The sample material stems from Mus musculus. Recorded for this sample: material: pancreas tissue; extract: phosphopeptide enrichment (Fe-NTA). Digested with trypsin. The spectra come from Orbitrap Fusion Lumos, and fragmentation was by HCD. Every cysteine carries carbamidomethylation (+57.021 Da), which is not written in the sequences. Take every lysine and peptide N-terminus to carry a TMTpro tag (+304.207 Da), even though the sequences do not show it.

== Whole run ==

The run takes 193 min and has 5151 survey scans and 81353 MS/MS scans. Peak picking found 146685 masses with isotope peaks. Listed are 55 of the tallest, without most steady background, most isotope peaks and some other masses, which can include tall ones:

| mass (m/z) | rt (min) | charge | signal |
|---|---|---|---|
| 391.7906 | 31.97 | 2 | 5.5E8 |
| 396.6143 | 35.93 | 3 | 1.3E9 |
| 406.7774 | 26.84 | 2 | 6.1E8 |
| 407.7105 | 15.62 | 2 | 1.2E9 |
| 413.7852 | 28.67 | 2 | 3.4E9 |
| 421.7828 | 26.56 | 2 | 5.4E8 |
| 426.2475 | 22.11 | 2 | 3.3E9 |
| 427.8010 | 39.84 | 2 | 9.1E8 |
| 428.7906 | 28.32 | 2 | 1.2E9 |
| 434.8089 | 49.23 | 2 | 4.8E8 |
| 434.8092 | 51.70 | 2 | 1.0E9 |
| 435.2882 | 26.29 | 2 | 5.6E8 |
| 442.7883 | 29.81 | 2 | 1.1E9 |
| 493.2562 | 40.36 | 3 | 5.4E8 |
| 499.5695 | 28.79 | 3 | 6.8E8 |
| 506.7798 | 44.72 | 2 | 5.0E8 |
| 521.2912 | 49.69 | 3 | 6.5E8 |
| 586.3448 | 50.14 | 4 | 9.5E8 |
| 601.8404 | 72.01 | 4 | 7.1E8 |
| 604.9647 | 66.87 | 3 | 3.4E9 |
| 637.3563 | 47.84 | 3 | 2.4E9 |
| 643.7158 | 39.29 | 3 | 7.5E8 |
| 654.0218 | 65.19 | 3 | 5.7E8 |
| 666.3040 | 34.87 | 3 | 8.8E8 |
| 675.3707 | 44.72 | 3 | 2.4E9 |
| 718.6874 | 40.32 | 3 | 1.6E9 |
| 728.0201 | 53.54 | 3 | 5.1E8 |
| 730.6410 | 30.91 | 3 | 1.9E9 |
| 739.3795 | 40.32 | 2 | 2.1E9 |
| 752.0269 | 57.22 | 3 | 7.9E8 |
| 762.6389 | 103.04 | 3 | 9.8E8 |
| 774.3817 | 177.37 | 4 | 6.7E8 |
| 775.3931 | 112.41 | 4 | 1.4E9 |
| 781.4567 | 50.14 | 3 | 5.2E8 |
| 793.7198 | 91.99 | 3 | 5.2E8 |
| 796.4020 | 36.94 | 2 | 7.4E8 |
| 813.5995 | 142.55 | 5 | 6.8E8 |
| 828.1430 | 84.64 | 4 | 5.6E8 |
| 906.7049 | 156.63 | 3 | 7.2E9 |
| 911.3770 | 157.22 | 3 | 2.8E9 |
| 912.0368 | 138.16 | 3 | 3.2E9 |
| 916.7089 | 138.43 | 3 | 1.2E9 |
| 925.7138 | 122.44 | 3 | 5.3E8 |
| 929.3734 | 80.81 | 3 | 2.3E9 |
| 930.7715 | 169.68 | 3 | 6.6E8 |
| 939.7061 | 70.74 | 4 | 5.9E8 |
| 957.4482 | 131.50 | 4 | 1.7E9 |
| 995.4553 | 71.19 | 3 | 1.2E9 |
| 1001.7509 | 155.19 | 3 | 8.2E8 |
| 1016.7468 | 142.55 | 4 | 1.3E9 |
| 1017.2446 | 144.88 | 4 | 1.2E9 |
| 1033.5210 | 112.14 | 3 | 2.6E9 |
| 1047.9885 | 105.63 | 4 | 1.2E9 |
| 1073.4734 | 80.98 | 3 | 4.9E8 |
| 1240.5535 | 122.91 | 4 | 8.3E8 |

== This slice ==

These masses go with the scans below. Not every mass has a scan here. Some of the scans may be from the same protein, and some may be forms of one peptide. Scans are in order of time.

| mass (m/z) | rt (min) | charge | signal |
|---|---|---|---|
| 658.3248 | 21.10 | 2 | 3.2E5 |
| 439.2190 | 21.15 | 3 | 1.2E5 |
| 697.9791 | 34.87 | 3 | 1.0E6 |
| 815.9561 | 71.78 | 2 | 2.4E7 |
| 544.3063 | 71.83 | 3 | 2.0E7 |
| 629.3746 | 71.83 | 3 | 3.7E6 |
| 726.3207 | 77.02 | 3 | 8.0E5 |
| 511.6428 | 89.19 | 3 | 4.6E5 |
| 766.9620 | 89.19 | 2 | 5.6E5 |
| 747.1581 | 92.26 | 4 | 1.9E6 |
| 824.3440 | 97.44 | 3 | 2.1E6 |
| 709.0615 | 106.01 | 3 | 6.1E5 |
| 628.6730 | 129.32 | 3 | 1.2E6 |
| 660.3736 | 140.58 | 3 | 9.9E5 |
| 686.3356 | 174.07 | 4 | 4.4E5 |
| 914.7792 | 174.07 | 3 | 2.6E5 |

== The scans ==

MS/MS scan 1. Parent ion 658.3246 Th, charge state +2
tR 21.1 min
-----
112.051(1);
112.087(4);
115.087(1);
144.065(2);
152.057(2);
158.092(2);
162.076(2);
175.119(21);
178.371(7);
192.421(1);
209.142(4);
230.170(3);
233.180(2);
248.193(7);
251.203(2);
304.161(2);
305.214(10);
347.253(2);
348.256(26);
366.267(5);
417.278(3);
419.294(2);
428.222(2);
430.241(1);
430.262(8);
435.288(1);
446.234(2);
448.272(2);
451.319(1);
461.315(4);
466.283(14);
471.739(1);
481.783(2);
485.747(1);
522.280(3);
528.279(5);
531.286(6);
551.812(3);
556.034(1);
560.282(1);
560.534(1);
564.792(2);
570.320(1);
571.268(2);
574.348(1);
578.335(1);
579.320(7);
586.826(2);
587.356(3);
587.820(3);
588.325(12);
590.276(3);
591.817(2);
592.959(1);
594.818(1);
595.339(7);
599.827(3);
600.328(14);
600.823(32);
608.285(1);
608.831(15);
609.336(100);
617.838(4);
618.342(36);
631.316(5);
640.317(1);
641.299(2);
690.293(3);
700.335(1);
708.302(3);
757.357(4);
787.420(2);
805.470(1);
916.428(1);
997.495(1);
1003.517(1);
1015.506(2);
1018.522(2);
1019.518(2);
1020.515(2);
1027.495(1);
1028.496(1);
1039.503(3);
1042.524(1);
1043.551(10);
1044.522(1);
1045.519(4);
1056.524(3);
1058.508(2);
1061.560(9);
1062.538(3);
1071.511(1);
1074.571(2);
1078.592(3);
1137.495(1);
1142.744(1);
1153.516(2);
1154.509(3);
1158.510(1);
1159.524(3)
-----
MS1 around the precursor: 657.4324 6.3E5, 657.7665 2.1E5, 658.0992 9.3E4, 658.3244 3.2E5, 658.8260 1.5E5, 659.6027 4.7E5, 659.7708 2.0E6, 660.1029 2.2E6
Labelled peaks: {"112.087": "Imm-R-NH3", "158.092": "y1-NH3", "175.119": "y1", "305.214": "tag ion", "428.222": "y4-H2O", "446.234": "y4", "461.315": "b1", "522.280": "b9-H3PO4 2+", "560.282": "y6", "571.268": "b9 2+", "587.356": "b3-H3PO4", "609.336": "precursor-H3PO4 2+", "631.316": "y7", "700.335": "y8-H3PO4", "757.357": "y9-H3PO4", "1043.551": "b9-H3PO4"}
Candidates:
- RGS(+79.97)AGGVGDR, 0.99

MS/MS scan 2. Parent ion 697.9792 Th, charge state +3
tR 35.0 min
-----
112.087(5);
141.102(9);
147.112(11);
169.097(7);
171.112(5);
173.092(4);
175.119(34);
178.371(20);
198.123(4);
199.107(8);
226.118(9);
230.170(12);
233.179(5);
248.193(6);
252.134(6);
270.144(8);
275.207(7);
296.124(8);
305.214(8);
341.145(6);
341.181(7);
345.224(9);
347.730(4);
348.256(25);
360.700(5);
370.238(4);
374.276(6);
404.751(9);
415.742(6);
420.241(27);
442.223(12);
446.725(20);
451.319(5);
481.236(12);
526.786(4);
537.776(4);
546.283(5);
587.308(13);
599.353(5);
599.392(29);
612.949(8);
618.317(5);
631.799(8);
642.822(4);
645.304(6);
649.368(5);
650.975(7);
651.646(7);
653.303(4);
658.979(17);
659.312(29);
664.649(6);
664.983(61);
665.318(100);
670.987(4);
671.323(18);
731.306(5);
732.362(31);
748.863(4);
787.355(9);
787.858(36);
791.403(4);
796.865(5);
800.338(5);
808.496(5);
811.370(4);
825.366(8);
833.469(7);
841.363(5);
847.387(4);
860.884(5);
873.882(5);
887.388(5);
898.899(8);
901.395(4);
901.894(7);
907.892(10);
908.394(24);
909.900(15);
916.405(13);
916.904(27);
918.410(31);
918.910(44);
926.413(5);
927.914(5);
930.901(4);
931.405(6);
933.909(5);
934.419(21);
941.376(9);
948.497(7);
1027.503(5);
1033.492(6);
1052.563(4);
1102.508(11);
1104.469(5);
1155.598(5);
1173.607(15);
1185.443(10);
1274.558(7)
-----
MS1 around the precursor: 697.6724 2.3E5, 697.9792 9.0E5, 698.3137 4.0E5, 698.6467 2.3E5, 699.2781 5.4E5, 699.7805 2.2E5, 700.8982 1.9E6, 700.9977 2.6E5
Labelled peaks: {"112.087": "Imm-R-NH3", "175.119": "y1", "305.214": "tag ion", "345.224": "y3", "360.700": "b4 2+", "420.241": "b1", "446.725": "b6 2+", "481.236": "b7-H3PO4 2+", "546.283": "b3-H2O", "618.317": "y6", "631.799": "b10-H3PO4 2+", "665.318": "precursor-H3PO4 3+", "732.362": "y7", "787.858": "y16-H3PO4 2+", "825.366": "b14-H3PO4 2+", "847.387": "y8", "860.884": "b15-H3PO4 2+", "916.405": "y9-H2O", "934.419": "y9", "1033.492": "y10", "1102.508": "y11-H3PO4", "1274.558": "y13-H3PO4"}
Candidates:
- DSGRGDS(+79.97)VSDNGSEAVR, 0.99

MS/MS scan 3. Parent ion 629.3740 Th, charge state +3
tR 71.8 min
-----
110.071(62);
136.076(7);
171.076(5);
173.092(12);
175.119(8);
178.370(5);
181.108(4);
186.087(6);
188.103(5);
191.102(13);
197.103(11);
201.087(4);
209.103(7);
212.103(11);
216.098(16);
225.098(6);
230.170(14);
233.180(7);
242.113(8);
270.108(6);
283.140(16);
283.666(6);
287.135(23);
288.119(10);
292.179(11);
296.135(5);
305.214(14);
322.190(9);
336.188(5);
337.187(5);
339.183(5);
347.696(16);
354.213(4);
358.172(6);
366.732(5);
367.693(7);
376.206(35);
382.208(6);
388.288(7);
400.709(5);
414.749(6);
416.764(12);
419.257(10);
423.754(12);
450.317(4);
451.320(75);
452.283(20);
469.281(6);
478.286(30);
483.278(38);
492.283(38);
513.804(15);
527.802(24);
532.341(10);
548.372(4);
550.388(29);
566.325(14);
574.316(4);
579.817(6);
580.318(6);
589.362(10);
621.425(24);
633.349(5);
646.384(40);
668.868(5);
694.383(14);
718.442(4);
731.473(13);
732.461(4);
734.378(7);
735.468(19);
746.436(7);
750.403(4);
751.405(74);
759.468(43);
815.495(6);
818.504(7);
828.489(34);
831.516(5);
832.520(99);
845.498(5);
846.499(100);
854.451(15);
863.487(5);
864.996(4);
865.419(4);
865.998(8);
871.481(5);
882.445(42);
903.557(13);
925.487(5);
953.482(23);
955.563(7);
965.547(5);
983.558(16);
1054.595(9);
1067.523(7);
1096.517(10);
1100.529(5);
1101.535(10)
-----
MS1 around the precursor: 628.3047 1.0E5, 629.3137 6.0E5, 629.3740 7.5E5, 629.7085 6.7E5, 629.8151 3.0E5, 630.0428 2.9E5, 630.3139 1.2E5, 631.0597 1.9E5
Labelled peaks: {"110.071": "Imm-H", "181.108": "internal HA-CO", "186.087": "internal NA", "197.103": "internal SH-CO", "209.103": "internal HA", "212.103": "internal PN", "225.098": "internal SH", "283.140": "internal APN", "296.135": "internal SHA", "305.214": "tag ion", "382.208": "internal PNAV", "416.764": "y5 2+", "419.257": "b1", "451.320": "y1", "452.283": "y6 2+", "483.278": "b7-H2O 2+", "492.283": "b7 2+", "527.802": "b8 2+", "532.341": "b2", "550.388": "y2", "589.362": "b3", "621.425": "y3", "633.349": "b10 2+", "646.384": "b4", "668.868": "b11 2+", "718.442": "y4-NH3", "731.473": "a5", "735.468": "y4", "759.468": "b5", "815.495": "y5-NH3", "818.504": "a6", "828.489": "b6-H2O", "832.520": "y5", "846.499": "b6", "903.557": "y6", "955.563": "a7", "965.547": "b7-H2O", "983.558": "b7", "1054.595": "b8"}
Candidates:
- NLGGISHAPNAVK, 0.99

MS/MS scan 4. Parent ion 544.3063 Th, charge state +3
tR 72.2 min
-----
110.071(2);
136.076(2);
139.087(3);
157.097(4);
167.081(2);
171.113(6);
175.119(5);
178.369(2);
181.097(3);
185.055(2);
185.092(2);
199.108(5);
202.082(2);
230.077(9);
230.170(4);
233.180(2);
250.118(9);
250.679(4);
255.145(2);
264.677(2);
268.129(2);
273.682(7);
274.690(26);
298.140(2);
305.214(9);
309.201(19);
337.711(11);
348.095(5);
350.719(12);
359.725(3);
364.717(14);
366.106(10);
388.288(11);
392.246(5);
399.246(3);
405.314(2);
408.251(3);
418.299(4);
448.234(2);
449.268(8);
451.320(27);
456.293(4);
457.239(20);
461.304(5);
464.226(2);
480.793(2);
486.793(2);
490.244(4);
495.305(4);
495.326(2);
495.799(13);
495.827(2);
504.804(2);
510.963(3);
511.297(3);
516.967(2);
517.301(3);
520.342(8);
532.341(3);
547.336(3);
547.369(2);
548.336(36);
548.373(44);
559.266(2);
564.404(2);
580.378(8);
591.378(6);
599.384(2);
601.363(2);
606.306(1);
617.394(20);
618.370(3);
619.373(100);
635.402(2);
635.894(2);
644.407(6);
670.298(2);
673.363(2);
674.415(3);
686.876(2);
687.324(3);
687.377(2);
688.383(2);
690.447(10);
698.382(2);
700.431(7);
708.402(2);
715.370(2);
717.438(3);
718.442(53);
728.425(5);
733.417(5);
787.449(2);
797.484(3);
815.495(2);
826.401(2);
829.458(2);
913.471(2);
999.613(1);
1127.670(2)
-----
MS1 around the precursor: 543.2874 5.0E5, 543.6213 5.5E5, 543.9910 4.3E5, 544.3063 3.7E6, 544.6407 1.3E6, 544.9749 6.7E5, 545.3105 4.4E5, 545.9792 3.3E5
Labelled peaks: {"157.097": "internal GV", "171.113": "internal VA", "181.097": "internal PT-H2O", "199.108": "internal PT", "274.690": "y2 2+", "305.214": "tag ion", "309.201": "y3-H3PO4 2+", "348.095": "internal PTS(+79.97)-H2O", "359.725": "y4-H3PO4 2+", "366.106": "internal PTS(+79.97)", "392.246": "b1", "408.251": "y5-H3PO4 2+", "448.234": "y5-H2O 2+", "449.268": "b2", "451.320": "y1", "457.239": "y5 2+", "520.342": "a3", "548.336": "b3", "548.373": "y2", "591.378": "a4", "601.363": "b4-H2O", "617.394": "y3-H3PO4", "619.373": "b4", "690.447": "a5", "700.431": "b5-H2O", "715.370": "y3", "718.442": "b5", "797.484": "b6-H2O", "815.495": "b6", "913.471": "y5"}
Candidates:
- SGVAVPTS(+79.97)PK, 0.99

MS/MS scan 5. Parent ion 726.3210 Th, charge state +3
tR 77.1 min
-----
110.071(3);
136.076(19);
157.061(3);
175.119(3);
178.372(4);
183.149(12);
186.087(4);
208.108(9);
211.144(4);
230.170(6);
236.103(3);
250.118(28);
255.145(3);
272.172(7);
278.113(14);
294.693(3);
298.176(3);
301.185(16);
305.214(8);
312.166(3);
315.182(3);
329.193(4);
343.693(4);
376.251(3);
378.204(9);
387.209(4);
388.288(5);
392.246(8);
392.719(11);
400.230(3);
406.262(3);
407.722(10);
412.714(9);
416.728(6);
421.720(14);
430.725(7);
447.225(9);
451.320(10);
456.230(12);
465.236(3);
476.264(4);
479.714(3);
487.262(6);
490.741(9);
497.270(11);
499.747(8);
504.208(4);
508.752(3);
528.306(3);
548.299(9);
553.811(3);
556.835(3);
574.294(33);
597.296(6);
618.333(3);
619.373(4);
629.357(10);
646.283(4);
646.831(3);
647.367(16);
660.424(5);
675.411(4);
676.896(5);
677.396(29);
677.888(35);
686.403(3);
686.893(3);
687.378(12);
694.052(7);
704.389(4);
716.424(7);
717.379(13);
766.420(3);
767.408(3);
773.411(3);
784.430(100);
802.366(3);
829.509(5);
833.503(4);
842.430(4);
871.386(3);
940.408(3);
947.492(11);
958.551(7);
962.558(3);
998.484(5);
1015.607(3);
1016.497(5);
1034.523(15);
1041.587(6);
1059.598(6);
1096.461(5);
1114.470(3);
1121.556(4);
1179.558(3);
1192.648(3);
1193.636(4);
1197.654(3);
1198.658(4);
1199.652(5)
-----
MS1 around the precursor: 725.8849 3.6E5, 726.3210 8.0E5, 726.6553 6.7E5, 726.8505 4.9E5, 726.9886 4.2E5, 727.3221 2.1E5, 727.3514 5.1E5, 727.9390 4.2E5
Labelled peaks: {"136.076": "Imm-Y", "175.119": "y1", "255.145": "y2-NH3", "272.172": "y2", "298.176": "internal PIS", "305.214": "tag ion", "312.166": "y3-NH3", "329.193": "y3", "392.246": "b1", "392.719": "y8 2+", "400.230": "y4", "487.262": "y5", "548.299": "b3-H3PO4", "574.294": "y6", "646.283": "b3", "647.367": "b4-H3PO4", "687.378": "y7", "704.389": "b5-H3PO4", "766.420": "y8-H2O", "767.408": "y8-NH3", "784.430": "y8", "802.366": "b5", "871.386": "b6-H3PO4", "947.492": "y9", "1034.523": "y10", "1121.556": "y11"}
Candidates:
- SSS(+79.97)VGS(+79.97)SSSYPISSAGPR, 0.40
- SS(+79.97)SVGS(+79.97)SSSYPISSAGPR, 0.30
- SSS(+79.97)VGSS(+79.97)SSYPISSAGPR, 0.10
- SS(+79.97)SVGSS(+79.97)SSYPISSAGPR, 0.10

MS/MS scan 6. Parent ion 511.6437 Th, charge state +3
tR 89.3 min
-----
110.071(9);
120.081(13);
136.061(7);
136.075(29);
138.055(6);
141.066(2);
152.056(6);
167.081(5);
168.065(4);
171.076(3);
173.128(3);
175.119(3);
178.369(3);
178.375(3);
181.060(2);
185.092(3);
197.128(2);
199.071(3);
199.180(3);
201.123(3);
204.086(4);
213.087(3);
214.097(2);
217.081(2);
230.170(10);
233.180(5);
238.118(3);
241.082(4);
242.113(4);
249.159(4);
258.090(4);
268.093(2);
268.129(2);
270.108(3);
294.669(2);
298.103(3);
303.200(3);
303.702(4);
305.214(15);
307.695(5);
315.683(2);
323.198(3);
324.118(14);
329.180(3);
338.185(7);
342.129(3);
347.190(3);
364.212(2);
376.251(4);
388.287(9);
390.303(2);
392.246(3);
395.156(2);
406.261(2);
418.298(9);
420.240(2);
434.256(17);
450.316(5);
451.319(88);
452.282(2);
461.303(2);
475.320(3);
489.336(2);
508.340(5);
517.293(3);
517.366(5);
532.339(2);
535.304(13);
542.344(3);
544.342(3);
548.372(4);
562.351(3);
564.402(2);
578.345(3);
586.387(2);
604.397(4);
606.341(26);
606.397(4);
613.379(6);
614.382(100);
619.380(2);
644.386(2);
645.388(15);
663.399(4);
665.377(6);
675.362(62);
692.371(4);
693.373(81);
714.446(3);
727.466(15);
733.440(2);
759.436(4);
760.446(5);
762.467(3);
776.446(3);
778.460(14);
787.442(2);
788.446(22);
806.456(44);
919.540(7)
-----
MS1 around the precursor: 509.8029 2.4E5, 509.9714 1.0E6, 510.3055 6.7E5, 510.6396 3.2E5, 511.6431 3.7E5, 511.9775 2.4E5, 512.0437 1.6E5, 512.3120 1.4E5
Labelled peaks: {"136.075": "Imm-Y", "173.128": "internal SL-CO", "201.123": "internal SL", "305.214": "tag ion", "307.695": "y2 2+", "406.261": "a1", "434.256": "b1", "451.319": "y1", "517.293": "b2-H2O", "535.304": "b2", "578.345": "a3", "606.341": "b3", "614.382": "y2", "665.377": "a4", "675.362": "b4-H2O", "693.373": "b4", "727.466": "y3", "778.460": "a5", "788.446": "b5-H2O", "806.456": "b5", "919.540": "b6"}
Candidates:
- ETASLIYK, 0.99

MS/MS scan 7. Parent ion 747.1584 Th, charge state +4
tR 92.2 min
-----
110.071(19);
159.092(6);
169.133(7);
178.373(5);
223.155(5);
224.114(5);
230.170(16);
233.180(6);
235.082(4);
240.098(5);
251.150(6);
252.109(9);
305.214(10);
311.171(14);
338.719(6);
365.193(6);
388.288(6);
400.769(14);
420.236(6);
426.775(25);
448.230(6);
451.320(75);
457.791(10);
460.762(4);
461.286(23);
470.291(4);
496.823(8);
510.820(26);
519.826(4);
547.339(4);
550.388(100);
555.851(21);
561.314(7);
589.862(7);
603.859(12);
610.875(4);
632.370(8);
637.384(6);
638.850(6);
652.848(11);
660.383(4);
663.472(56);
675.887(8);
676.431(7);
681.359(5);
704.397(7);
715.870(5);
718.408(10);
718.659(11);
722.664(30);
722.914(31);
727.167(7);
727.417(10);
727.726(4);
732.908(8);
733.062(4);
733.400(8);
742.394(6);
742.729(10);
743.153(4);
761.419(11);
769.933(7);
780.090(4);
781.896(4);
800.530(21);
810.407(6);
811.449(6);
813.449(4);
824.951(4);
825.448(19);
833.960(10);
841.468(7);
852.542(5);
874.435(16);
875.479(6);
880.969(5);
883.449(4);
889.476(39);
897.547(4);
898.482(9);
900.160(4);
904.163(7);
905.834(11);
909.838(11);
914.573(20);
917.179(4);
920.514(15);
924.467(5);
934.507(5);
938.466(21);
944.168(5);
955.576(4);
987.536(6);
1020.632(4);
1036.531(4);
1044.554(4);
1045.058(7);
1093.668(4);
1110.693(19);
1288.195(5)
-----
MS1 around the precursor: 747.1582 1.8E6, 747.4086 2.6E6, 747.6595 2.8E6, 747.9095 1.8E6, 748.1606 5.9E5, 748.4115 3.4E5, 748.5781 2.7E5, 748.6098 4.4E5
Labelled peaks: {"110.071": "Imm-H", "159.092": "Imm-W", "223.155": "internal HL-CO", "224.114": "internal NH-CO", "251.150": "internal HL", "252.109": "internal NH", "305.214": "tag ion", "311.171": "internal PVN", "365.193": "internal NHL", "400.769": "y4 2+", "426.775": "b2 2+", "448.230": "internal PVNH", "451.320": "y1", "457.791": "y5 2+", "461.286": "b3-H3PO4 2+", "510.820": "b4-H3PO4 2+", "547.339": "y7-NH3 2+", "550.388": "y2", "555.851": "y7 2+", "561.314": "y14 3+", "603.859": "b5-H3PO4 2+", "632.370": "b6-H3PO4 2+", "652.848": "b5 2+", "660.383": "internal PVNHLV", "663.472": "y3", "675.887": "b7-H3PO4 2+", "681.359": "b6 2+", "704.397": "b8-H3PO4 2+", "715.870": "b7-H2O 2+", "722.664": "precursor-H3PO4 4+", "722.914": "precursor-H3PO4 4+ isotope", "732.908": "b9-H3PO4 2+", "761.419": "b10-H3PO4 2+", "781.896": "b9 2+", "800.530": "y4", "810.407": "b10 2+", "825.448": "b11-H3PO4 2+", "841.468": "y14 2+", "852.542": "b2", "874.435": "b11 2+", "889.476": "b12-H3PO4 2+", "897.547": "y5-NH3", "914.573": "y5", "934.507": "y15 2+", "938.466": "b12 2+", "987.536": "b14-H3PO4 2+", "1020.632": "b4-H3PO4", "1036.531": "b14 2+", "1044.554": "b15-H3PO4 2+", "1045.058": "b15-H3PO4 2+ isotope", "1093.668": "y7-NH3", "1110.693": "y7"}
Candidates:
- KDS(+79.97)VWGSGGGQQPVNHLVK, 0.99

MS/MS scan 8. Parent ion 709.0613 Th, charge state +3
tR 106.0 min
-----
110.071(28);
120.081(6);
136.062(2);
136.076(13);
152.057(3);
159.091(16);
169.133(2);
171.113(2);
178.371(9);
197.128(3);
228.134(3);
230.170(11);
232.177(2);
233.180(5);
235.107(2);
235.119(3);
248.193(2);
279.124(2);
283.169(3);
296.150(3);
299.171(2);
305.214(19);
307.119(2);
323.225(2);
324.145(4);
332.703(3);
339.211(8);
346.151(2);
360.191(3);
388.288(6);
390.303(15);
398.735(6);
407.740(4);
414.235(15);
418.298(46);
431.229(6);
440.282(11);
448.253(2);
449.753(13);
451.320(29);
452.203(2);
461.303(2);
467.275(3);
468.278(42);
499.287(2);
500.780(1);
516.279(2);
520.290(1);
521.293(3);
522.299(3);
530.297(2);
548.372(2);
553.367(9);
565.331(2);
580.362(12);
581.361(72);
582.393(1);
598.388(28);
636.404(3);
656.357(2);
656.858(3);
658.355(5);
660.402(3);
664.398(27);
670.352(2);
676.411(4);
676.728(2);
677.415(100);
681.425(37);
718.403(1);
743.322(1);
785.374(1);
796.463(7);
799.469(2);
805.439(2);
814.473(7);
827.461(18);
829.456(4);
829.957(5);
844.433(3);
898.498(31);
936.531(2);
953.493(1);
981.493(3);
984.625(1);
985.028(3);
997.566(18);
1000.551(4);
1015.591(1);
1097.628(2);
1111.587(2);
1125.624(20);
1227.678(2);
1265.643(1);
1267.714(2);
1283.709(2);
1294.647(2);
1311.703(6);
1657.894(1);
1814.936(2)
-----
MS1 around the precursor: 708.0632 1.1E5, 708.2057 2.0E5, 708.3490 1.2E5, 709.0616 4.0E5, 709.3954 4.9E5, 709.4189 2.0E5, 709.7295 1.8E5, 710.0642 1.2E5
Labelled peaks: {"110.071": "Imm-H", "136.076": "Imm-Y", "159.091": "Imm-W", "169.133": "internal PV-CO", "171.113": "internal AV", "197.128": "internal PV", "228.134": "internal VQ", "235.107": "internal YA", "235.119": "internal HP", "296.150": "internal WH-CO", "299.171": "internal AVQ", "305.214": "tag ion", "324.145": "internal WH", "339.211": "y3 2+", "360.191": "internal PVY", "398.735": "y4-H2O 2+", "407.740": "y4 2+", "431.229": "internal PVYA", "440.282": "a1", "451.320": "y1", "452.203": "internal QWH", "468.278": "b1", "500.780": "y5 2+", "530.297": "internal PVYAV", "565.331": "b2", "580.362": "y2", "636.404": "a3", "658.355": "internal PVYAVQ", "664.398": "b3", "677.415": "y3", "796.463": "y4-H2O", "799.469": "a4", "814.473": "y4", "827.461": "b4", "829.456": "y11 2+", "829.957": "y11 2+ isotope", "898.498": "b5", "997.566": "b6", "1000.551": "y5", "1097.628": "a7", "1111.587": "y6-NH3", "1125.624": "b7", "1227.678": "y7", "1283.709": "a8", "1311.703": "b8", "1657.894": "y11"}
Candidates:
- YPVYAVQWHPEK, 0.99

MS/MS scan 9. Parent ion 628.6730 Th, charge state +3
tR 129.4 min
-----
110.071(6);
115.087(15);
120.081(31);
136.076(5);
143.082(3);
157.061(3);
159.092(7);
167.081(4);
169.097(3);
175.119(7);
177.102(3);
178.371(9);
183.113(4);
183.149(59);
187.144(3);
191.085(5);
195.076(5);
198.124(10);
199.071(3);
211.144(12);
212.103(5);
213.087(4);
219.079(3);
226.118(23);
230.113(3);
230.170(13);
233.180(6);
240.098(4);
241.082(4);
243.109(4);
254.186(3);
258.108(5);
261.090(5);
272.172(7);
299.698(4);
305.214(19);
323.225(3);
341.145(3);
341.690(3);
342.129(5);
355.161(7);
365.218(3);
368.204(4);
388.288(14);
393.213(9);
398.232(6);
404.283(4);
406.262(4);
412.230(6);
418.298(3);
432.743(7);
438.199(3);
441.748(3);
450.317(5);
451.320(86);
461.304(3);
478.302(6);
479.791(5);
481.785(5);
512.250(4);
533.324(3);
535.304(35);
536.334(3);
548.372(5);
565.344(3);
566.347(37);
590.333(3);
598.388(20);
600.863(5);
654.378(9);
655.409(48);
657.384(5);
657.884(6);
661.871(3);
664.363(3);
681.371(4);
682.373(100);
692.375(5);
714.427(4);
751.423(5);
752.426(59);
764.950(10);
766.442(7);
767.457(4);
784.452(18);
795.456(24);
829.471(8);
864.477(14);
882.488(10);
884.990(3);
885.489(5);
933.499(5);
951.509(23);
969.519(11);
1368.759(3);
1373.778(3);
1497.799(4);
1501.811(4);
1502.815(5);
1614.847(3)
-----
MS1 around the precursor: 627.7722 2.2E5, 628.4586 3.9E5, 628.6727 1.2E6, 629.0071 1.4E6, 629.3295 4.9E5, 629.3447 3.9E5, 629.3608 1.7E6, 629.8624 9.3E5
Labelled peaks: {"120.081": "Imm-F", "191.085": "internal SM-CO", "219.079": "internal SM", "261.090": "internal ME", "299.698": "y2 2+", "305.214": "tag ion", "406.262": "b1", "451.320": "y1", "535.304": "b2", "598.388": "y2", "654.378": "a3", "655.409": "y3", "664.363": "b3-H2O", "682.373": "b3", "766.442": "y4-H2O", "767.457": "a4", "784.452": "y4", "795.456": "b4", "864.477": "b5-H2O", "882.488": "b5", "951.509": "b6-H2O", "969.519": "b6"}
Candidates:
- TEFISSMEGFK, 0.99

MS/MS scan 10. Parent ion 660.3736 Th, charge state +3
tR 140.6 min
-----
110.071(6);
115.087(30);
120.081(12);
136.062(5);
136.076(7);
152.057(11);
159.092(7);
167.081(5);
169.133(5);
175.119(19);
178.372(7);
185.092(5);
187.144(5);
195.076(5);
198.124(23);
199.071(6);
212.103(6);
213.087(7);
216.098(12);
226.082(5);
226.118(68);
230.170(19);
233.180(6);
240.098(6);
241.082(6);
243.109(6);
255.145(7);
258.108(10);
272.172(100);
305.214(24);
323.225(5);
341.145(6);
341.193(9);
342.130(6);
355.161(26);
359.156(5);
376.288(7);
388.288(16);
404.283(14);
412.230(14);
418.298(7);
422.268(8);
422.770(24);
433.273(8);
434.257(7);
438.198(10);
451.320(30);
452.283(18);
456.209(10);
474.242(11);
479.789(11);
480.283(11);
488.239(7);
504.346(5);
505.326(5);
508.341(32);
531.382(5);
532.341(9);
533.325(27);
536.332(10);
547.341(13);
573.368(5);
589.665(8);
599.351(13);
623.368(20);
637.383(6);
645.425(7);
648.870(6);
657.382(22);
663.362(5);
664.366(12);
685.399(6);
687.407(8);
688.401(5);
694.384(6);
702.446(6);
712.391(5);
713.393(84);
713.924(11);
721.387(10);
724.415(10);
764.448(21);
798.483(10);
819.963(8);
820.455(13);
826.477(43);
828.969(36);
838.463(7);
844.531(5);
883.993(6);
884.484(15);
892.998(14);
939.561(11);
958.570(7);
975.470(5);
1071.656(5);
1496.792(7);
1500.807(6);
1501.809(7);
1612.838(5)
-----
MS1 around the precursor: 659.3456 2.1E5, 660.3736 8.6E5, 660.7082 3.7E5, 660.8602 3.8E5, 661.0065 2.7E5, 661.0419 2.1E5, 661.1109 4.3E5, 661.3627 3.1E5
Labelled peaks: {"120.081": "Imm-F", "305.214": "tag ion", "451.320": "y1", "452.283": "b1", "508.341": "y2", "599.351": "b2", "623.368": "y3", "685.399": "a3", "713.393": "b3", "724.415": "y4", "798.483": "a4", "820.455": "y5-H2O", "826.477": "b4", "838.463": "y5", "939.561": "b5"}
Candidates:
- FFNILTTNTDGK, 0.99

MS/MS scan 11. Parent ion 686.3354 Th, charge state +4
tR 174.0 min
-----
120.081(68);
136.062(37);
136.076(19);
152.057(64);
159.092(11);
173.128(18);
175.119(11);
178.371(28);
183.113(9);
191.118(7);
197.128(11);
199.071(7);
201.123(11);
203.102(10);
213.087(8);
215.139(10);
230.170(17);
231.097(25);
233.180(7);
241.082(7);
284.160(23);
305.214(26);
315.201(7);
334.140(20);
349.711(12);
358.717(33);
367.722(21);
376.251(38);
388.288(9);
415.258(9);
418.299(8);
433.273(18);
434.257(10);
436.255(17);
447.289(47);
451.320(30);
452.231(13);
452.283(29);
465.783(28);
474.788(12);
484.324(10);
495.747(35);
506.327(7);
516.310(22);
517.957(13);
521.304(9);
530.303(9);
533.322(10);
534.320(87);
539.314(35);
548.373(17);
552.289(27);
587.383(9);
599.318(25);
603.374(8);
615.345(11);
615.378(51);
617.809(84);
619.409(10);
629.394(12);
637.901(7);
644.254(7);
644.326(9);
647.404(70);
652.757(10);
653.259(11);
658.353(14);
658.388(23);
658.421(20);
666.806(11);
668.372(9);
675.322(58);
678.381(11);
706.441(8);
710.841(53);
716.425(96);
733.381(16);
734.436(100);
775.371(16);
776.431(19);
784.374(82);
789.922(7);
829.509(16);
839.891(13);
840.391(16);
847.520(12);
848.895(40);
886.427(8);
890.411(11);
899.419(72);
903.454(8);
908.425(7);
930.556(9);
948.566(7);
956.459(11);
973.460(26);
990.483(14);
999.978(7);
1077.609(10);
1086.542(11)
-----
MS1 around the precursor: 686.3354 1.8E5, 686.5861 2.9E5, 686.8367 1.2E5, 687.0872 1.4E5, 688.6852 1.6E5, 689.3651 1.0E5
Labelled peaks: {"120.081": "Imm-F", "173.128": "internal LS-CO", "175.119": "y1", "183.113": "internal LS-H2O", "197.128": "internal TL-H2O", "201.123": "internal LS", "203.102": "internal TE-CO", "213.087": "internal TE-H2O", "215.139": "internal TL", "231.097": "internal TE", "305.214": "tag ion", "334.140": "internal FAD", "376.251": "b1", "415.258": "b2-H2O", "433.273": "b2", "452.231": "y9-H3PO4 2+", "495.747": "y10-H3PO4 2+", "506.327": "a3", "516.310": "b3-H2O", "534.320": "b3", "552.289": "y11-H3PO4 2+", "617.809": "y12-H3PO4 2+", "619.409": "a4", "629.394": "b4-H2O", "647.404": "b4", "675.322": "y13-H3PO4 2+", "706.441": "a5", "710.841": "y14-H3PO4 2+", "716.425": "b5-H2O", "734.436": "b5", "784.374": "y15-H3PO4 2+", "829.509": "b6-H2O", "847.520": "b6", "848.895": "y16-H3PO4 2+", "899.419": "y17-H3PO4 2+", "903.454": "y9-H3PO4", "930.556": "b7-H2O", "948.566": "b7", "990.483": "y10-H3PO4", "1077.609": "b8"}
Candidates:
- AGTLSITEFADMLSGNAGGFRS(+79.97)R, 0.90
- AGTLSITEFADMLS(+79.97)GNAGGFRSR, 0.10

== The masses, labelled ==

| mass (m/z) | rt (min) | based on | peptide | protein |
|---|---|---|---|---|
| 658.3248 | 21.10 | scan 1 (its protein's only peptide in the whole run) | RGS(+79.97)AGGVGDR | Tmed8 (rests on one peptide) |
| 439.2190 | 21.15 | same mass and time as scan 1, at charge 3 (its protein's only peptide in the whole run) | RGS(+79.97)AGGVGDR | Tmed8 (rests on one peptide) |
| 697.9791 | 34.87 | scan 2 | DSGRGDS(+79.97)VSDNGSEAVR | Pdcd4 |
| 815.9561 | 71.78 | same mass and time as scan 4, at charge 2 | SGVAVPTS(+79.97)PK | Pdcd4 |
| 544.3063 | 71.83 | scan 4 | SGVAVPTS(+79.97)PK | Pdcd4 |
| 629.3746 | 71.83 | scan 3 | NLGGISHAPNAVK | Ggh |
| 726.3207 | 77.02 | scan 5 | SSS(+79.97)VGS(+79.97)SSSYPISSAGPR (site uncertain) | Plec |
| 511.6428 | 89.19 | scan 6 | ETASLIYK | Ggh |
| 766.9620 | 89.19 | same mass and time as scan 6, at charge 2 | ETASLIYK | Ggh |
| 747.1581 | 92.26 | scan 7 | KDS(+79.97)VWGSGGGQQPVNHLVK | Pdcd4 |
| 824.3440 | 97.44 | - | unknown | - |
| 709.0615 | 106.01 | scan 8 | YPVYAVQWHPEK | Ggh |
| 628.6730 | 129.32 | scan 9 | TEFISSMEGFK | Ggh |
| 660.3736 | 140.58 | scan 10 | FFNILTTNTDGK | Ggh |
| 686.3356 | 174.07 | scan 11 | AGTLSITEFADMLSGNAGGFRS(+79.97)R (site uncertain) | Plec |
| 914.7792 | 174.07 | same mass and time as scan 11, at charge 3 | AGTLSITEFADMLSGNAGGFRS(+79.97)R (site uncertain) | Plec |

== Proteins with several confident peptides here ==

- Scans 2, 4 and 7: 3 peptides of Programmed cell death protein 4 (Pdcd4, Q61823). These scans cover residues 70-96 and 311-329 of its 469 residues.
- Scans 3, 6, 8, 9 and 10: 5 peptides of Gamma-glutamyl hydrolase (Ggh, Q9Z0L8). These scans cover residues 212-246, 253-265 and 291-298 of its 317 residues.
- Scans 5 and 11: 2 peptides of Plectin (Plec, Q9QXS1). These scans cover residues 4368-4408 of its 4691 residues.